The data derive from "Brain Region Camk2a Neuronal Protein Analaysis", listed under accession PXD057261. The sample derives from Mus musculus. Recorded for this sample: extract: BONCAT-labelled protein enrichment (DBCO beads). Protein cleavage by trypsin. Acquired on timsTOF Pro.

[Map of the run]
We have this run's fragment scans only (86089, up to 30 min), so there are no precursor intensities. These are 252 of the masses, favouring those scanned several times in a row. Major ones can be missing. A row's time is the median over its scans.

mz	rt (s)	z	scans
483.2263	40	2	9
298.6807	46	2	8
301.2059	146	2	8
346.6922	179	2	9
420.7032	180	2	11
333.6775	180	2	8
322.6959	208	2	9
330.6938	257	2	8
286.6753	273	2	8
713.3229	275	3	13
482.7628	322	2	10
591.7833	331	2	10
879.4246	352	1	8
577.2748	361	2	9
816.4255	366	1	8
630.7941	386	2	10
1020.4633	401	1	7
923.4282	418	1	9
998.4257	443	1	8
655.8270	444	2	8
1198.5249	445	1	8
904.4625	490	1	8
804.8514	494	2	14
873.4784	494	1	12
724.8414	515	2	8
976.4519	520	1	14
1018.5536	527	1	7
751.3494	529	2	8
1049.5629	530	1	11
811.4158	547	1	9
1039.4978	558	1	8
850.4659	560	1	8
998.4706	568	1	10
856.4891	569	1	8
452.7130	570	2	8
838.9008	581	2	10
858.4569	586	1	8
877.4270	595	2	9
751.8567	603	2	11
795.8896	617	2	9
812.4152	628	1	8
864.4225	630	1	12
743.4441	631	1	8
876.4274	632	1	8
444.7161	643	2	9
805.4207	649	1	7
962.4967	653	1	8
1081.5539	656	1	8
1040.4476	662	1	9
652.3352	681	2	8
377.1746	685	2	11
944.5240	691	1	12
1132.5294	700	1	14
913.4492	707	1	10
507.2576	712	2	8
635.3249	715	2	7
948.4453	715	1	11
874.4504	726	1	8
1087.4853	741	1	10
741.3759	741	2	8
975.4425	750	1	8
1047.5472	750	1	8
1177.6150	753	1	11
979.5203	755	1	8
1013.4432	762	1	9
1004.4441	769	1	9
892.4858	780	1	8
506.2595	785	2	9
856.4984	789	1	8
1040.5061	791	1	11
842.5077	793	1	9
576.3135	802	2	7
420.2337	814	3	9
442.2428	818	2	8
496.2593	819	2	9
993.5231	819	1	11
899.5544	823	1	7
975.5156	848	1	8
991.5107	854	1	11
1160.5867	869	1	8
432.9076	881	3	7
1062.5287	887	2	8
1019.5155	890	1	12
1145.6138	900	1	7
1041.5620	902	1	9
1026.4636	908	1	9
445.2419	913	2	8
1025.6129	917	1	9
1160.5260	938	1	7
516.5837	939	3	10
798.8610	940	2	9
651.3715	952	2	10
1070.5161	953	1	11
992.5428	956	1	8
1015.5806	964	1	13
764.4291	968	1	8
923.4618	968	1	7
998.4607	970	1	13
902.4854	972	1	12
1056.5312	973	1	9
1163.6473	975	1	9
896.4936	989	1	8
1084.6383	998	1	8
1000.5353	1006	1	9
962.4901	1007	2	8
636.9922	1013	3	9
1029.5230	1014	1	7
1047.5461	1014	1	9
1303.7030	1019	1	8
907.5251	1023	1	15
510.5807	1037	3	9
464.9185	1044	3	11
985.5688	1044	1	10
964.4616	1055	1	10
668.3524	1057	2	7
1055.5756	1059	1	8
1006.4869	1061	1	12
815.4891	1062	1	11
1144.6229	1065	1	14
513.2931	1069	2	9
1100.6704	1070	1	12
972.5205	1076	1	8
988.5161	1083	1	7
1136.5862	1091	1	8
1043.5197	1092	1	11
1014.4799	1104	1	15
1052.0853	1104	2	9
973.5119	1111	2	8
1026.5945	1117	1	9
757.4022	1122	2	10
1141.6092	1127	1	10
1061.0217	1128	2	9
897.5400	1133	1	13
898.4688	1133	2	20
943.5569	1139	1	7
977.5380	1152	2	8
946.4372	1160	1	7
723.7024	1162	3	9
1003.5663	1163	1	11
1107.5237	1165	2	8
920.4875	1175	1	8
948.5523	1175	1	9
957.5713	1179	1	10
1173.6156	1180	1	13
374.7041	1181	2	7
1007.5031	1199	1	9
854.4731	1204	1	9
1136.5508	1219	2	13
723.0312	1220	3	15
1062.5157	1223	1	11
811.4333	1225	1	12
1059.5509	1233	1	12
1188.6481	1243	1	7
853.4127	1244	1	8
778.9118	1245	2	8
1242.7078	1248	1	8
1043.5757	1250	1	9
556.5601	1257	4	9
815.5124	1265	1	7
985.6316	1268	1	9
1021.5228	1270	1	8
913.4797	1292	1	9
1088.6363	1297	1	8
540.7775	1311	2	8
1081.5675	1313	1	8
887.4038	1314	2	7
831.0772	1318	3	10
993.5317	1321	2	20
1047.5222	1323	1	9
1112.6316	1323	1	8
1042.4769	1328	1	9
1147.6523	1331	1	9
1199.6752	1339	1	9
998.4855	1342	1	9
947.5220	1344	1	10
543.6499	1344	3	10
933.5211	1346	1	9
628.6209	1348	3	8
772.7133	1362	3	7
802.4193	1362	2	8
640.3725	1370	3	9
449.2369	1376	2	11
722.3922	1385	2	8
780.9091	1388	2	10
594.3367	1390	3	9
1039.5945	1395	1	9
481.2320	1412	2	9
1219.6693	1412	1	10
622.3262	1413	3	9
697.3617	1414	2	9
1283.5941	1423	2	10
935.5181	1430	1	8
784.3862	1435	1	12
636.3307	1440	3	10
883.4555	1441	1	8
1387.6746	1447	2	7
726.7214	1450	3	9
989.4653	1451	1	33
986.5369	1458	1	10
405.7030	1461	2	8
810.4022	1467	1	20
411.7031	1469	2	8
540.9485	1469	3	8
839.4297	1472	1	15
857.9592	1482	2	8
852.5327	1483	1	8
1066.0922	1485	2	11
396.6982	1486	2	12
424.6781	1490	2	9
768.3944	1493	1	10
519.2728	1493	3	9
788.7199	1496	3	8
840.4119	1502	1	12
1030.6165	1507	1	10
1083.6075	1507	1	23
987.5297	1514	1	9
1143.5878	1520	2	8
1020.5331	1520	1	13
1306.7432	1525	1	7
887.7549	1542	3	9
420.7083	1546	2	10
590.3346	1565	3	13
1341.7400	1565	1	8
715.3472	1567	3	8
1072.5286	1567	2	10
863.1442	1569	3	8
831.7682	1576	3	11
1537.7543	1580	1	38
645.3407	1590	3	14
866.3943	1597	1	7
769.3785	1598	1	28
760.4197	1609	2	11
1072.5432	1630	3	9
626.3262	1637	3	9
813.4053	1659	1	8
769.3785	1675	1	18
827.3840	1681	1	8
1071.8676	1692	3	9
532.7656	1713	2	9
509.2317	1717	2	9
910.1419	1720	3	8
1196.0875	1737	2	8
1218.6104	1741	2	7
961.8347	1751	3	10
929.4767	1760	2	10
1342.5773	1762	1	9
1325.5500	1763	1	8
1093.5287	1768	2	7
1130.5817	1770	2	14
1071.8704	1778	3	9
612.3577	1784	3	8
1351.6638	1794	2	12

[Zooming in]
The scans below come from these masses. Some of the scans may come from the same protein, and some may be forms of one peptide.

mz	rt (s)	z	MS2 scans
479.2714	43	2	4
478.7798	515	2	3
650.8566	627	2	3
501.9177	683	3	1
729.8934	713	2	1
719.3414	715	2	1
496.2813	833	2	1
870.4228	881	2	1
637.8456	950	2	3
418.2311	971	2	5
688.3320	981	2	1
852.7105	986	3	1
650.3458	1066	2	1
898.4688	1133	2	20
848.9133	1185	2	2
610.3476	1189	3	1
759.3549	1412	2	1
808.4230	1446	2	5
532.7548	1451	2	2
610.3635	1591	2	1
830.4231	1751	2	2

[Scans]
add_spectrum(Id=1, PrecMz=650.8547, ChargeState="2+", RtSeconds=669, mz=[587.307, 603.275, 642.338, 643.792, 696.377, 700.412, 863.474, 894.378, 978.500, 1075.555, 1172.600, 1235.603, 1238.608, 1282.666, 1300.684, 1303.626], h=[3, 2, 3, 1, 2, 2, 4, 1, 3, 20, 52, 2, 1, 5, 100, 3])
Peaks accounted for:
| m/z | ion |
|---|---|
| 1172.600 | y10 |
| 1075.555 | y9 |
| 863.474 | y7 |
| 642.338 | precursor-NH3^2 |
| 978.500 | y8 |
| 700.412 | y6 |
Sequence: KPPDYNVALQR
Match probability: 0.99

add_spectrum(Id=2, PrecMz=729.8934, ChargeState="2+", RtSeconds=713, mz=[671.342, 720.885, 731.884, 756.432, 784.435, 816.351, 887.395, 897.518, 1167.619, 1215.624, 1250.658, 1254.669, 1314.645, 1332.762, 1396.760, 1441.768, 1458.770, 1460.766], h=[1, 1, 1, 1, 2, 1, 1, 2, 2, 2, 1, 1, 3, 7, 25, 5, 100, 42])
Peaks accounted for:
| m/z | ion |
|---|---|
| 1458.770 | precursor |
| 1215.624 | b11 |
| 897.518 | b8 |
| 784.435 | b7 |
| 671.342 | b6 |
| 756.432 | a7 |
| 720.885 | precursor-H2O^2 |
Sequence: GLRENTIIC(cam)ASPK
Match probability: 0.90

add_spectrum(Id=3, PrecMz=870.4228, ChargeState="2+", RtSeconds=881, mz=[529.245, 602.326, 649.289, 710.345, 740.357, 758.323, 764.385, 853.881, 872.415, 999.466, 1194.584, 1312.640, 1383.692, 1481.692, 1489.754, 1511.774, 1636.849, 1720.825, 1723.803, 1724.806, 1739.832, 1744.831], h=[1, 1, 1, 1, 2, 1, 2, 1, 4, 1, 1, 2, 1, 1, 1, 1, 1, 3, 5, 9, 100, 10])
Peaks accounted for: -
Sequence: unknown

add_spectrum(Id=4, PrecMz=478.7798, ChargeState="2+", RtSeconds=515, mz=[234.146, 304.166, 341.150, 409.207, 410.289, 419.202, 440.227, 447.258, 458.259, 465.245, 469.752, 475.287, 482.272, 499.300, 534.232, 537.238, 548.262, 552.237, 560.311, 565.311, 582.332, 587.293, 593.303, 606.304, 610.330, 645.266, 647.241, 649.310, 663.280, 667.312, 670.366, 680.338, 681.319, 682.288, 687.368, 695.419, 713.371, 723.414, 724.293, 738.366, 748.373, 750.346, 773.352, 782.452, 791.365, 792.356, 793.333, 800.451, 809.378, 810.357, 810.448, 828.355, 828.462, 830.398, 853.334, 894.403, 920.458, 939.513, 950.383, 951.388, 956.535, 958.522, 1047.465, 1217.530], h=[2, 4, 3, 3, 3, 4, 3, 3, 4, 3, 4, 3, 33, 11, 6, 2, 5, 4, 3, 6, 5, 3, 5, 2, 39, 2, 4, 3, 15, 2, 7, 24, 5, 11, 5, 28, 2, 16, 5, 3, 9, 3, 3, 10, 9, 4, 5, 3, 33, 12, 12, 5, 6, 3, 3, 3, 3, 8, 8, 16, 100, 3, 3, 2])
Peaks accounted for:
| m/z | ion |
|---|---|
| 610.330 | b5 |
| 482.272 | b4 |
| 695.419 | a6 |
| 723.414 | b6 |
| 810.448 | b7 |
| 782.452 | a7 |
| 687.368 | y6 |
| 582.332 | a5 |
| 593.303 | b5-NH3 |
| 458.259 | y4-NH3 |
| 465.245 | b4-NH3 |
| 475.287 | y4 |
| 800.451 | y7 |
| 234.146 | y2 |
Sequence: RLPDQLSK
Match probability: 0.99

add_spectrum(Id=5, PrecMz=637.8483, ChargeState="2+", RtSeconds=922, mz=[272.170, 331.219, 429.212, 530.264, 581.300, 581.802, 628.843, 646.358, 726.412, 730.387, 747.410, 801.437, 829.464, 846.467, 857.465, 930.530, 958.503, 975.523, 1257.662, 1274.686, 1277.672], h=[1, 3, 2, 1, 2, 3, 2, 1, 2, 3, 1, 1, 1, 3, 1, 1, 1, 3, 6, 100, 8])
Peaks accounted for:
| m/z | ion |
|---|---|
| 1274.686 | precursor |
| 730.387 | y6-NH3 |
| 846.467 | y7 |
| 975.523 | y8 |
| 331.219 | y2 |
| 429.212 | b3 |
| 581.300 | y9^2 |
| 628.843 | precursor-H2O^2 |
| 530.264 | y4-NH3 |
| 747.410 | y6 |
| 958.503 | y8-NH3 |
| 829.464 | y7-NH3 |
| 646.358 | y5 |
Sequence: LWEVTVTDRR
Match probability: 0.99

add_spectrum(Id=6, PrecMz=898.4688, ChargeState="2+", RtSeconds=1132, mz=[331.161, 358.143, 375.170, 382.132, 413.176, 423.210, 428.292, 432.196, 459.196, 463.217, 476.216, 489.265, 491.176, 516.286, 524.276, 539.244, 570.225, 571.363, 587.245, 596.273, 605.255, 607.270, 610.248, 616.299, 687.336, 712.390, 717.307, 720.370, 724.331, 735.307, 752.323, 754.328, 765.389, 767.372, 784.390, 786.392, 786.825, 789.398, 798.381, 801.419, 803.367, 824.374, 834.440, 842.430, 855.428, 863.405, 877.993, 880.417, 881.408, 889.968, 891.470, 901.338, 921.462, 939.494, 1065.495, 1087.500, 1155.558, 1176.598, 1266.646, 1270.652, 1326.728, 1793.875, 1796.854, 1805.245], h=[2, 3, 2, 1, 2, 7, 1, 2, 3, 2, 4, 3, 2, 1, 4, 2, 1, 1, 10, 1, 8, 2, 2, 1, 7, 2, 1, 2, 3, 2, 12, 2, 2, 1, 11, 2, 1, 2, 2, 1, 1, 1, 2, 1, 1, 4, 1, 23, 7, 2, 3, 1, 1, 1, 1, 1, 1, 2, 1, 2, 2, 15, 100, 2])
Peaks accounted for: -
Sequence: no reliable match

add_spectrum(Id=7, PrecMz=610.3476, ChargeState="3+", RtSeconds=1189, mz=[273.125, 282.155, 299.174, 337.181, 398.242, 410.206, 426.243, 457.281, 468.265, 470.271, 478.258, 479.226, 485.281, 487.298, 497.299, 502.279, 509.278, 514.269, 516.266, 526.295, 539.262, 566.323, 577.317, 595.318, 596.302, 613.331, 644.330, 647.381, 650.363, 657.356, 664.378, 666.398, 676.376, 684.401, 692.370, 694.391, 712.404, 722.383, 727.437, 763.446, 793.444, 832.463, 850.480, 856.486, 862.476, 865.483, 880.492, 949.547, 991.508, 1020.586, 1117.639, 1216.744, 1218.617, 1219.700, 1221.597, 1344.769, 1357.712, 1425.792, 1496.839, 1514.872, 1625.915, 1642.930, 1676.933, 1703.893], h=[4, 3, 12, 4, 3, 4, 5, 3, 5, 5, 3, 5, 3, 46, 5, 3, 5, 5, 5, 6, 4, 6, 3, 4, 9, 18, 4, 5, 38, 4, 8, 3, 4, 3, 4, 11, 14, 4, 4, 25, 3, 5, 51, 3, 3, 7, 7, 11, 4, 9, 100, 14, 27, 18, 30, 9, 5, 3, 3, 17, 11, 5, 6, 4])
Peaks accounted for:
| m/z | ion |
|---|---|
| 1117.639 | y10 |
| 850.480 | y7 |
| 487.298 | y4 |
| 650.363 | y5 |
| 763.446 | y6 |
| 613.331 | b6 |
| 1514.872 | y14 |
| 712.404 | b7 |
| 299.174 | QGL internal |
| 1625.915 | y15-NH3 |
| 694.391 | b7-H2O |
| 949.547 | y8 |
| 1344.769 | y12 |
| 1020.586 | y9 |
| 596.302 | b6-NH3 |
| 664.378 | y12-NH3^2 |
| 880.492 | b9 |
| 865.483 | y16^2 |
| 1642.930 | y15 |
| 470.271 | y4-NH3 |
| 832.463 | y7-H2O |
| 595.318 | b6-H2O |
| 862.476 | b9-H2O |
| 398.242 | GLQV internal |
| 684.401 | a7 |
| 856.486 | y16-H2O^2 |
| 502.279 | y9-NH3^2 |
Sequence: VSQGLQVPAVSLYPSRK
Match probability: 0.99

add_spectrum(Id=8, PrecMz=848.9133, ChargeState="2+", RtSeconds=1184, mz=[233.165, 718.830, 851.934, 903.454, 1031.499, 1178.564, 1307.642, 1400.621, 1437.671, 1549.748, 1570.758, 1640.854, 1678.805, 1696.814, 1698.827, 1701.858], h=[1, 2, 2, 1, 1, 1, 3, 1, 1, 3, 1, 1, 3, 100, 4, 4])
Peaks accounted for:
| m/z | ion |
|---|---|
| 1696.814 | precursor |
| 1549.748 | y12 |
| 1307.642 | y10 |
| 718.830 | y11^2 |
| 233.165 | a2 |
| 1031.499 | y8 |
| 1178.564 | y9 |
Sequence: FLEEFENNLEREK
Match probability: 0.90

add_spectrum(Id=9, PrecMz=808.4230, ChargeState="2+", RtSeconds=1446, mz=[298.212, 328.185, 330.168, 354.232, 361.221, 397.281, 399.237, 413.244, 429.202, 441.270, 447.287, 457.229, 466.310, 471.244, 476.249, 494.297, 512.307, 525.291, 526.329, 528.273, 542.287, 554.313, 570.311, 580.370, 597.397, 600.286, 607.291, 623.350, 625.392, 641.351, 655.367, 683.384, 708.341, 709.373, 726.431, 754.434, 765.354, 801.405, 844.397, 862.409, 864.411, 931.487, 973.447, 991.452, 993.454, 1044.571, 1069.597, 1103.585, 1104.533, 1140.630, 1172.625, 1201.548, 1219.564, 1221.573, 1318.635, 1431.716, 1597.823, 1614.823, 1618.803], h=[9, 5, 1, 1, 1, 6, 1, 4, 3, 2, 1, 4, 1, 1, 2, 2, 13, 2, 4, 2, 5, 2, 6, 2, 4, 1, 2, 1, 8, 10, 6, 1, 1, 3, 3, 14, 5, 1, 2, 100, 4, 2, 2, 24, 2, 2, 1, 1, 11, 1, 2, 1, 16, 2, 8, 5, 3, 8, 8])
Peaks accounted for:
| m/z | ion |
|---|---|
| 862.409 | y8 |
| 991.452 | y9 |
| 1219.564 | y11 |
| 754.434 | b7 |
| 512.307 | b5 |
| 1104.533 | y10 |
| 298.212 | b3 |
| 1318.635 | y12 |
| 625.392 | b6 |
| 397.281 | b4 |
| 328.185 | LVD internal |
| 1431.716 | y13 |
| 765.354 | y7 |
| 457.229 | VDLE internal |
| 597.397 | a6 |
| 441.270 | ILVD internal |
| 607.291 | y5 |
| 844.397 | y8-H2O |
| 973.447 | y9-H2O |
| 494.297 | b5-H2O |
| 476.249 | y4 |
| 708.341 | y6 |
| 361.221 | y3 |
| 1201.548 | y11-H2O |
Sequence: AILVDLEPGTMDSVR
Match probability: 0.99

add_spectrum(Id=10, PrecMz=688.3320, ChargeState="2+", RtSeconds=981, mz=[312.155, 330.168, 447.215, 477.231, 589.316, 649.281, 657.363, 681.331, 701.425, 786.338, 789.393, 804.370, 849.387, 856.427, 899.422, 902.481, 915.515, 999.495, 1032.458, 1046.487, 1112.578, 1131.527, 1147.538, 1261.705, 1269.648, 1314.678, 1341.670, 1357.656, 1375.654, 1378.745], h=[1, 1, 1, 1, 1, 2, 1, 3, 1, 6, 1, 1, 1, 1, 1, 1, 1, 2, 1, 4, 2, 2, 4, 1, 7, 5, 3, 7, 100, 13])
Peaks accounted for:
| m/z | ion |
|---|---|
| 1375.654 | precursor |
| 786.338 | y7 |
| 1147.538 | y10 |
| 1046.487 | y9 |
| 649.281 | y6 |
| 312.155 | b3-H2O |
| 899.422 | y8 |
| 477.231 | b4 |
| 330.168 | b3 |
| 856.427 | b7 |
Sequence: DLTFLHEGNDSK
Match probability: 0.90

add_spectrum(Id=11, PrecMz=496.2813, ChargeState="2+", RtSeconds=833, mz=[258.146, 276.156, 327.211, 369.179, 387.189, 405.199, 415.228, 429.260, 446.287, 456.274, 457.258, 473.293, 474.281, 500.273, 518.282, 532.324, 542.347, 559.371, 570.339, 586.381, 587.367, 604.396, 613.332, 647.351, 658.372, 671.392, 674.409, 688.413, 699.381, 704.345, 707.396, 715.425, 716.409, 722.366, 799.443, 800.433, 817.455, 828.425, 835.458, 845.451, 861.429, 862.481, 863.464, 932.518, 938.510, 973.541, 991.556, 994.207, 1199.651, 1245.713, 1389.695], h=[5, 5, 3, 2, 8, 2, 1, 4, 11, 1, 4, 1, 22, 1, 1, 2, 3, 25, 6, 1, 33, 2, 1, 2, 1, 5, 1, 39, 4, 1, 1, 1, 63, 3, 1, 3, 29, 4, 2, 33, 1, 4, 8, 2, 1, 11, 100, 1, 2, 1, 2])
Peaks accounted for:
| m/z | ion |
|---|---|
| 991.556 | precursor |
| 716.409 | b6 |
| 688.413 | a6 |
| 845.451 | b7 |
| 587.367 | b5 |
| 817.455 | y7-H2O |
| 559.371 | a5 |
| 474.281 | b4 |
| 446.287 | a4 |
| 387.189 | y3-H2O |
| 570.339 | b5-NH3 |
| 258.146 | y2-H2O |
| 276.156 | y2 |
| 699.381 | b6-NH3 |
| 457.258 | b4-NH3 |
| 828.425 | b7-NH3 |
| 722.366 | y6 |
| 327.211 | b3 |
| 405.199 | y3 |
| 835.458 | y7 |
| 456.274 | b4-H2O |
| 518.282 | y4 |
| 500.273 | y4-H2O |
Sequence: RLGFLEEK
Match probability: 0.99

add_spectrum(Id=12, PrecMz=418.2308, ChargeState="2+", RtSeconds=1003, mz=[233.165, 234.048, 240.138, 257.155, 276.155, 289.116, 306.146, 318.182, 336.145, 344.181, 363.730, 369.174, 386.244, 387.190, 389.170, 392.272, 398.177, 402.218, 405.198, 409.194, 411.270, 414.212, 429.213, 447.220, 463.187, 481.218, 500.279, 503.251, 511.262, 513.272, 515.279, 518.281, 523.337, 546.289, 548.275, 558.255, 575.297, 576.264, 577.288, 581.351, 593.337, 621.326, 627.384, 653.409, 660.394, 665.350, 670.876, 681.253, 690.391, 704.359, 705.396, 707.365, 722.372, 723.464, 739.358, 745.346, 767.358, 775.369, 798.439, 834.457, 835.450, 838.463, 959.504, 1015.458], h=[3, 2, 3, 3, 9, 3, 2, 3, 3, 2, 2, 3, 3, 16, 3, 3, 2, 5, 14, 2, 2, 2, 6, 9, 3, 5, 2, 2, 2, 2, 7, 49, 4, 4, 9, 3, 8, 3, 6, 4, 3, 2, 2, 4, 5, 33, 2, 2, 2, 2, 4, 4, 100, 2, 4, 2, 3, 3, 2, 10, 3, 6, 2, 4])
Against scan 11, this peptide measures about 156.10 Da lighter. Shared peaks include that scan's y2, y3, y4 and y6. Moved by the same mass: scan 11's b4 to 318.182 (b3 here).
Peaks accounted for:
| m/z | ion |
|---|---|
| 722.372 | y6 |
| 518.281 | y4 |
| 665.350 | y5 |
| 387.190 | y3-H2O |
| 405.198 | y3 |
| 276.155 | y2 |
| 447.220 | GFLE internal |
| 835.450 | precursor |
| 318.182 | b3 |
| 704.359 | y6-H2O |
Sequence: LGFLEEK
Match probability: 0.99

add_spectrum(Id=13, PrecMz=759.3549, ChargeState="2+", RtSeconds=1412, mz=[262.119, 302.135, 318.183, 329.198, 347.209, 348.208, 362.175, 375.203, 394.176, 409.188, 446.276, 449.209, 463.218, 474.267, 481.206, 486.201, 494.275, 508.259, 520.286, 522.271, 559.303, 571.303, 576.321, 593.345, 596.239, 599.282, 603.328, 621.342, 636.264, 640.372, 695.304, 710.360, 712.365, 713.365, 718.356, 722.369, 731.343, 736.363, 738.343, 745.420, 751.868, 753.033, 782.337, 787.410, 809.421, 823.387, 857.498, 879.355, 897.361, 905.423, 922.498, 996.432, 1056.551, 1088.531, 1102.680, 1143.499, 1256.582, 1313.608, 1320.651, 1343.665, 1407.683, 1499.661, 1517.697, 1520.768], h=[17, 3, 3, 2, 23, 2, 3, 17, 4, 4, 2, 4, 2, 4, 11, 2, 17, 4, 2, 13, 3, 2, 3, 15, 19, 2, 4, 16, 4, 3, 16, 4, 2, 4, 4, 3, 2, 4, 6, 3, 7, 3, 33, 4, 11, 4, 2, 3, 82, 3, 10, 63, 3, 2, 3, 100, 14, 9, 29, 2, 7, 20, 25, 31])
Peaks accounted for:
| m/z | ion |
|---|---|
| 1143.499 | y10 |
| 897.361 | y8 |
| 996.432 | y9 |
| 782.337 | y7 |
| 1517.697 | precursor |
| 347.209 | a4 |
| 596.239 | y5 |
| 375.203 | b4 |
| 494.275 | a5 |
| 262.119 | b3 |
| 621.342 | b6 |
| 695.304 | y6 |
| 593.345 | a6 |
| 1256.582 | y11 |
| 522.271 | b5 |
| 481.206 | y4 |
| 1313.608 | y12 |
| 394.176 | y3 |
| 718.356 | b7-H2O |
| 736.363 | b7 |
| 603.328 | b6-H2O |
| 879.355 | y8-H2O |
| 318.183 | FGI internal |
| 302.135 | VDS internal |
Sequence: GFGIFVDSVDSC(cam)SK
Match probability: 0.99

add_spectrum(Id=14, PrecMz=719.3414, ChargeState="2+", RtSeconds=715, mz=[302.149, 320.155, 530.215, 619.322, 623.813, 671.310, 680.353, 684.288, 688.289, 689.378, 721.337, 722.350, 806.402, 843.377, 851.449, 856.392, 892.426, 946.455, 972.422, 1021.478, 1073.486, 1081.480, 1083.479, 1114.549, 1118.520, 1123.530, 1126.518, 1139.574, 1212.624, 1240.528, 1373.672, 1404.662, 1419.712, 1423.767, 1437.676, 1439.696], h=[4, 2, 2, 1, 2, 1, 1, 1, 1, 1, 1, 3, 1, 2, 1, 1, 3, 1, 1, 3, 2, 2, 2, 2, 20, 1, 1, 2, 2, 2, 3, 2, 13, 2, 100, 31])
Peaks accounted for:
| m/z | ion |
|---|---|
| 1437.676 | precursor |
| 1118.520 | y10 |
| 302.149 | b2-H2O |
| 1021.478 | y9 |
| 892.426 | y8 |
| 623.813 | y11^2 |
| 1073.486 | b9-H2O |
| 972.422 | b8-H2O |
Sequence: (fo)-YKPESDELTAEK
Match probability: 0.40
Alternatives: none of these (0.60)

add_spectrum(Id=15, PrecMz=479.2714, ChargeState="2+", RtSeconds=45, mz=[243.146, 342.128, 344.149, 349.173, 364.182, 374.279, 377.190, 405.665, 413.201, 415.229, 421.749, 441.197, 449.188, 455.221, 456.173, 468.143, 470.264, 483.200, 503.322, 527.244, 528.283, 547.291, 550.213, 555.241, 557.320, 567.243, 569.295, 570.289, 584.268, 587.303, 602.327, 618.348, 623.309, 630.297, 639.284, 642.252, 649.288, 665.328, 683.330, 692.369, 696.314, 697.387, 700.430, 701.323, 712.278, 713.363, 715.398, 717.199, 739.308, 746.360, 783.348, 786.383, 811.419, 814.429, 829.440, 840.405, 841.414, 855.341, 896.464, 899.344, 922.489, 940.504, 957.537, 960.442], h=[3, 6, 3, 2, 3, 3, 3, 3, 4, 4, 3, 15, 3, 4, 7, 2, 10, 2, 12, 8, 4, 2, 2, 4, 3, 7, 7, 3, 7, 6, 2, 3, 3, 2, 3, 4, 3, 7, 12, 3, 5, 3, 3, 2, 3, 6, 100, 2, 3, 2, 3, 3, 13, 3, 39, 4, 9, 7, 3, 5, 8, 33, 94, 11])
Peaks accounted for:
| m/z | ion |
|---|---|
| 715.398 | y6 |
| 957.537 | precursor |
| 829.440 | y7 |
| 441.197 | PDEV internal |
| 811.419 | b7 |
| 503.322 | y4 |
| 683.330 | b6 |
| 470.264 | precursor-H2O^2 |
| 584.268 | b5 |
| 569.295 | PDEVK internal |
| 567.243 | b5-NH3 |
| 456.173 | NPDE internal |
| 665.328 | b6-H2O |
| 342.128 | PDE internal |
| 415.229 | y7^2 |
| 455.221 | b4 |
| 374.279 | y3 |
| 697.387 | y6-H2O |
| 243.146 | b2 |
| 618.348 | y5 |
Sequence: KNPDEVKK
Match probability: 0.99

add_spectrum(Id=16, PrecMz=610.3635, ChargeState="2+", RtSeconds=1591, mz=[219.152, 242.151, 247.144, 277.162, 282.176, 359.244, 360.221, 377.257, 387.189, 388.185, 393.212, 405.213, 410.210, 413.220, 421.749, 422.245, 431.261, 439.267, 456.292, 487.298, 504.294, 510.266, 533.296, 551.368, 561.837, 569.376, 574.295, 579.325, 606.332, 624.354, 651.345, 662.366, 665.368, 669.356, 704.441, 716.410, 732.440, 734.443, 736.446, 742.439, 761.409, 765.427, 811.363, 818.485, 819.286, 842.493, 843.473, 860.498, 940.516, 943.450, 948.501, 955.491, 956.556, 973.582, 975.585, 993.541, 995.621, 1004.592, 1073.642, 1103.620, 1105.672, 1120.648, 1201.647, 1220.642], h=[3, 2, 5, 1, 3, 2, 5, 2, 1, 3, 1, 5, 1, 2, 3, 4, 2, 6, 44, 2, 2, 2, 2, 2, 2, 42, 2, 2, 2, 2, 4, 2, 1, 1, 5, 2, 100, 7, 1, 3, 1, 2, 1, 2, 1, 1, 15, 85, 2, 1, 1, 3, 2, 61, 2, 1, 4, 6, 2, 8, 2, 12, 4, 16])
Peaks accounted for:
| m/z | ion |
|---|---|
| 732.440 | y6 |
| 860.498 | y7 |
| 973.582 | y8 |
| 456.292 | y4 |
| 569.376 | y5 |
| 843.473 | b7-H2O |
| 1120.648 | y9 |
| 1103.620 | y9-NH3 |
| 439.267 | y4-NH3 |
| 247.144 | b2 |
| 405.213 | LQY internal |
| 651.345 | b5 |
| 219.152 | a2 |
| 359.244 | y3 |
| 956.556 | y8-NH3 |
| 242.151 | LQ internal |
| 487.298 | y8^2 |
Sequence: VFLQYLPAIR
Match probability: 0.99

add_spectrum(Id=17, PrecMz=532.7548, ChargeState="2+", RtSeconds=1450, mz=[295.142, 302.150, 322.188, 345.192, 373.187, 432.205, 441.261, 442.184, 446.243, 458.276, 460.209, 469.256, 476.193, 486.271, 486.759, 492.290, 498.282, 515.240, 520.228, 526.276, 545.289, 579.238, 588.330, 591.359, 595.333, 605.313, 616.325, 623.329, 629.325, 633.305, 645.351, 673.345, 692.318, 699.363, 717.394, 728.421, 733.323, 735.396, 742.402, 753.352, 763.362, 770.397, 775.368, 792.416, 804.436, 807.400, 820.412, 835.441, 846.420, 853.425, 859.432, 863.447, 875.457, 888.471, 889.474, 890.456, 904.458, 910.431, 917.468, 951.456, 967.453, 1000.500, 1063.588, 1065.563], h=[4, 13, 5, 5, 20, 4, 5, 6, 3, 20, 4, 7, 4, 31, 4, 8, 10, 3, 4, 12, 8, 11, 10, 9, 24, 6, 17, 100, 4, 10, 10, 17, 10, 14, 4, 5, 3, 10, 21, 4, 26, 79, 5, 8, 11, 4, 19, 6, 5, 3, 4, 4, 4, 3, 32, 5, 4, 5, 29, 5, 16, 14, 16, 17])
Peaks accounted for: -
Sequence: not identified

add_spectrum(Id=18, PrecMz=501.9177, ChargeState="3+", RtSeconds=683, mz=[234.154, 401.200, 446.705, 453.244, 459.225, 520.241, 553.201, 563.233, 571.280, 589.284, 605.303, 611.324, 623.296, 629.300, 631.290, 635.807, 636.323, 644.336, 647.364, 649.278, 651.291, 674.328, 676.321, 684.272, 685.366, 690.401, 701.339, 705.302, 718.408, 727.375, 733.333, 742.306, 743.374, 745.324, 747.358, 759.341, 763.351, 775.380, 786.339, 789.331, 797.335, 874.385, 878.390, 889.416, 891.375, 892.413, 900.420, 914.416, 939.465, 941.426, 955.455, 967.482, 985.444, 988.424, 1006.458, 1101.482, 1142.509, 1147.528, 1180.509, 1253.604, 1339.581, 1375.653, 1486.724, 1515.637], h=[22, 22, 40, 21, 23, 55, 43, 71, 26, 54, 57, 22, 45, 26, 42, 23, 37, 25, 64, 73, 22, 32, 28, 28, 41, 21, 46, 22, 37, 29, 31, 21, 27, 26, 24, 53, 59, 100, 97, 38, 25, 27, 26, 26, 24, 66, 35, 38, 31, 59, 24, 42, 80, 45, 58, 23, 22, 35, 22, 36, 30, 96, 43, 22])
Relative to scan 10, the neutral mass is about 128.08 Da heavier. Shared peaks include that scan's y6, y7 and y10.
Peaks accounted for:
| m/z | ion |
|---|---|
| 786.339 | y7 |
| 1375.653 | y12 |
| 649.278 | y6 |
| 520.241 | y5 |
| 967.482 | b8-NH3 |
| 718.408 | b6 |
| 1147.528 | y10 |
| 635.807 | b11^2 |
| 459.225 | y12^3 |
Sequence: KDLTFLHEGNDSK
Match probability: 0.99

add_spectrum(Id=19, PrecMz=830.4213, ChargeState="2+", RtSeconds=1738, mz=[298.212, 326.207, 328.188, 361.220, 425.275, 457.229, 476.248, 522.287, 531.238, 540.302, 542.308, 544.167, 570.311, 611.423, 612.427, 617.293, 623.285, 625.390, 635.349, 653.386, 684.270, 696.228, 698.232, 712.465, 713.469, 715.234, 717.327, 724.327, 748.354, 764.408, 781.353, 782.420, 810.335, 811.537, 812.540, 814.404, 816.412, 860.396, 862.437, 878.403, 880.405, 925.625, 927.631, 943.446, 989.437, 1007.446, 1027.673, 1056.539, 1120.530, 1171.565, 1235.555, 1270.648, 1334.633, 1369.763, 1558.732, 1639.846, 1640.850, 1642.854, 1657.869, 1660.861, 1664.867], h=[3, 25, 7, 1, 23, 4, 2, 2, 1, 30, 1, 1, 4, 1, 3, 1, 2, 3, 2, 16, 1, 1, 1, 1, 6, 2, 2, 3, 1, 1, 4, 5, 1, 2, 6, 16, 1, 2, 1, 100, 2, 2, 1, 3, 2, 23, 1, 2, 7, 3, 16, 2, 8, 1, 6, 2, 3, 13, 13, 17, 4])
Peaks accounted for:
| m/z | ion |
|---|---|
| 878.403 | y8 |
| 540.302 | b5 |
| 326.207 | b3 |
| 1007.446 | y9 |
| 425.275 | b4 |
| 653.386 | b6 |
| 814.404 | y8-CH4SO |
| 1235.555 | y11 |
| 1334.633 | y12 |
| 328.188 | LVD internal |
| 1120.530 | y10 |
| 457.229 | VDLE internal |
| 781.353 | y7 |
| 298.212 | a3 |
| 1171.565 | y11-CH4SO |
| 724.327 | y6 |
| 943.446 | y9-CH4SO |
| 625.390 | a6 |
| 989.437 | y9-H2O |
| 476.248 | y4 |
| 522.287 | b5-H2O |
| 860.396 | y8-H2O |
| 623.285 | y5 |
| 361.220 | y3 |
Sequence: (fo)-AILVDLEPGTM(ox)DSVR
Match probability: 0.85
Alternatives: none of these (0.15)

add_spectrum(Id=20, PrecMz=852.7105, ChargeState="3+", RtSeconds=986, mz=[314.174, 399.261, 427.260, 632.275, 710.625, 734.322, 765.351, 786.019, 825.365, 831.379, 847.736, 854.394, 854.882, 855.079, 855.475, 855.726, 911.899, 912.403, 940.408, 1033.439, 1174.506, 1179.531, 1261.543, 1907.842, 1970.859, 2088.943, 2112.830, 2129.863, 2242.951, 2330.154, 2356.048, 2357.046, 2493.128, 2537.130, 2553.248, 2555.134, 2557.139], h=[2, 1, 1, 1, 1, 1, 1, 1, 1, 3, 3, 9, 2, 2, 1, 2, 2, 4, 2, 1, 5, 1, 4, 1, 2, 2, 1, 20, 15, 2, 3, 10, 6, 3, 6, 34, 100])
Peaks accounted for:
| m/z | ion |
|---|---|
| 2129.863 | y18 |
| 2242.951 | y19 |
| 1174.506 | y9 |
| 912.403 | y16^2 13C |
| 1261.543 | y10 |
| 2356.048 | y20 |
| 831.379 | precursor-CH4SO^3 |
| 911.899 | y16^2 |
| 314.174 | b3 |
| 734.322 | b6 |
| 399.261 | a4 |
| 2112.830 | y18-NH3 |
| 786.019 | y20^3 |
| 427.260 | b4 |
Sequence: AEILC(cam)M(ox)GNSFGVSPTM(diox)DKEYMK
Match probability: 0.20
Alternatives: AEILC(cam)M(ox)GNSFGVSPTMDKEYM(diox)K (0.15); none of these (0.65)

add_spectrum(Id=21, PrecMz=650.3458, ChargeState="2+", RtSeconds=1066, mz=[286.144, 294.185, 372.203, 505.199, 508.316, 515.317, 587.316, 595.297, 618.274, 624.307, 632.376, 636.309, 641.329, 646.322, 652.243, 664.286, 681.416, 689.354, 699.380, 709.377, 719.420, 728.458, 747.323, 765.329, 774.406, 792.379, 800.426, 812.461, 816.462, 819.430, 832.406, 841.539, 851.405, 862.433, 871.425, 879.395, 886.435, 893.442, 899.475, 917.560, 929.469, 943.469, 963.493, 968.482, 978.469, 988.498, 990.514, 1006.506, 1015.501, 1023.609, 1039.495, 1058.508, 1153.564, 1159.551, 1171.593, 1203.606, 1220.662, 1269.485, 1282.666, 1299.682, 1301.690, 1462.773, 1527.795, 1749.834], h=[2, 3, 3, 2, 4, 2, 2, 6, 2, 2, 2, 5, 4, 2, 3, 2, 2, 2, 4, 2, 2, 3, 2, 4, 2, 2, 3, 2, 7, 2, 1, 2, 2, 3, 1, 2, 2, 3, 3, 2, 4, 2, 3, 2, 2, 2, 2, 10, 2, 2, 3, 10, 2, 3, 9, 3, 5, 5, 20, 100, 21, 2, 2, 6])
Peaks accounted for:
| m/z | ion |
|---|---|
| 1299.682 | precursor |
| 1058.508 | y8 |
| 1006.506 | b8 |
| 1171.593 | y9 |
| 641.329 | precursor-H2O^2 |
| 929.469 | y7 |
| 508.316 | y4 |
| 893.442 | b7 |
| 800.426 | y6 |
| 294.185 | y2 |
| 792.379 | b6 |
| 988.498 | b8-H2O |
| 646.322 | b5-NH3 |
| 1153.564 | b9 |
Sequence: KLEEYETLFK
Match probability: 0.99

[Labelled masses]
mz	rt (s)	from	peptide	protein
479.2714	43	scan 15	KNPDEVKK	Pvalb
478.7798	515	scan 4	RLPDQLSK	Rapgef2
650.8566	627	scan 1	KPPDYNVALQR	Rapgef2
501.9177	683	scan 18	KDLTFLHEGNDSK	Rapgef2
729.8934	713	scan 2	GLRENTIIC(cam)ASPK	Lrrtm3
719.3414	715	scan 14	(fo)-YKPESDELTAEK (only a guess)	P4hb, if the peptide is right
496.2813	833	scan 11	RLGFLEEK	Dpp6
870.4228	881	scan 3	unknown	-
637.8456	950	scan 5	LWEVTVTDRR	Nkiras1
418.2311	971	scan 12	LGFLEEK	Dpp6
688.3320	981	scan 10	DLTFLHEGNDSK	Rapgef2
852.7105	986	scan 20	AEILC(cam)M(ox)GNSFGVSPTM(diox)DKEYMK (only a guess)	Rapgef2, if the peptide is right
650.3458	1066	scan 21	KLEEYETLFK	Dab2ip
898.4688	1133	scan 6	unknown	-
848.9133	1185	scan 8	FLEEFENNLEREK	Rapgef2
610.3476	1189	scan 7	VSQGLQVPAVSLYPSRK	Rapgef2
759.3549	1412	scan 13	GFGIFVDSVDSC(cam)SK	Rapgef2
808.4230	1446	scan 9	AILVDLEPGTMDSVR	Tubb2a (or a close relative)
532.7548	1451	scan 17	unknown	-
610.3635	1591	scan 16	VFLQYLPAIR	Gna13
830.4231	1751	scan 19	(fo)-AILVDLEPGTM(ox)DSVR	Tubb2a (or a close relative)

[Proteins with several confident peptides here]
- Scans 1, 4, 7, 8, 10, 13 and 18: 7 peptides of Rap guanine nucleotide exchange factor 2 (Rapgef2, Q8CHG7). These scans cover residues 353-365, 408-421, 667-674, 875-887, 1049-1065 and 1423-1433 of its 1496 residues. Scan 20 may belong here too.
- Scans 11 and 12: 2 peptides of A-type potassium channel modulatory protein DPP6 (Dpp6, Q9Z218). These scans cover residues 618-625 of its 804 residues.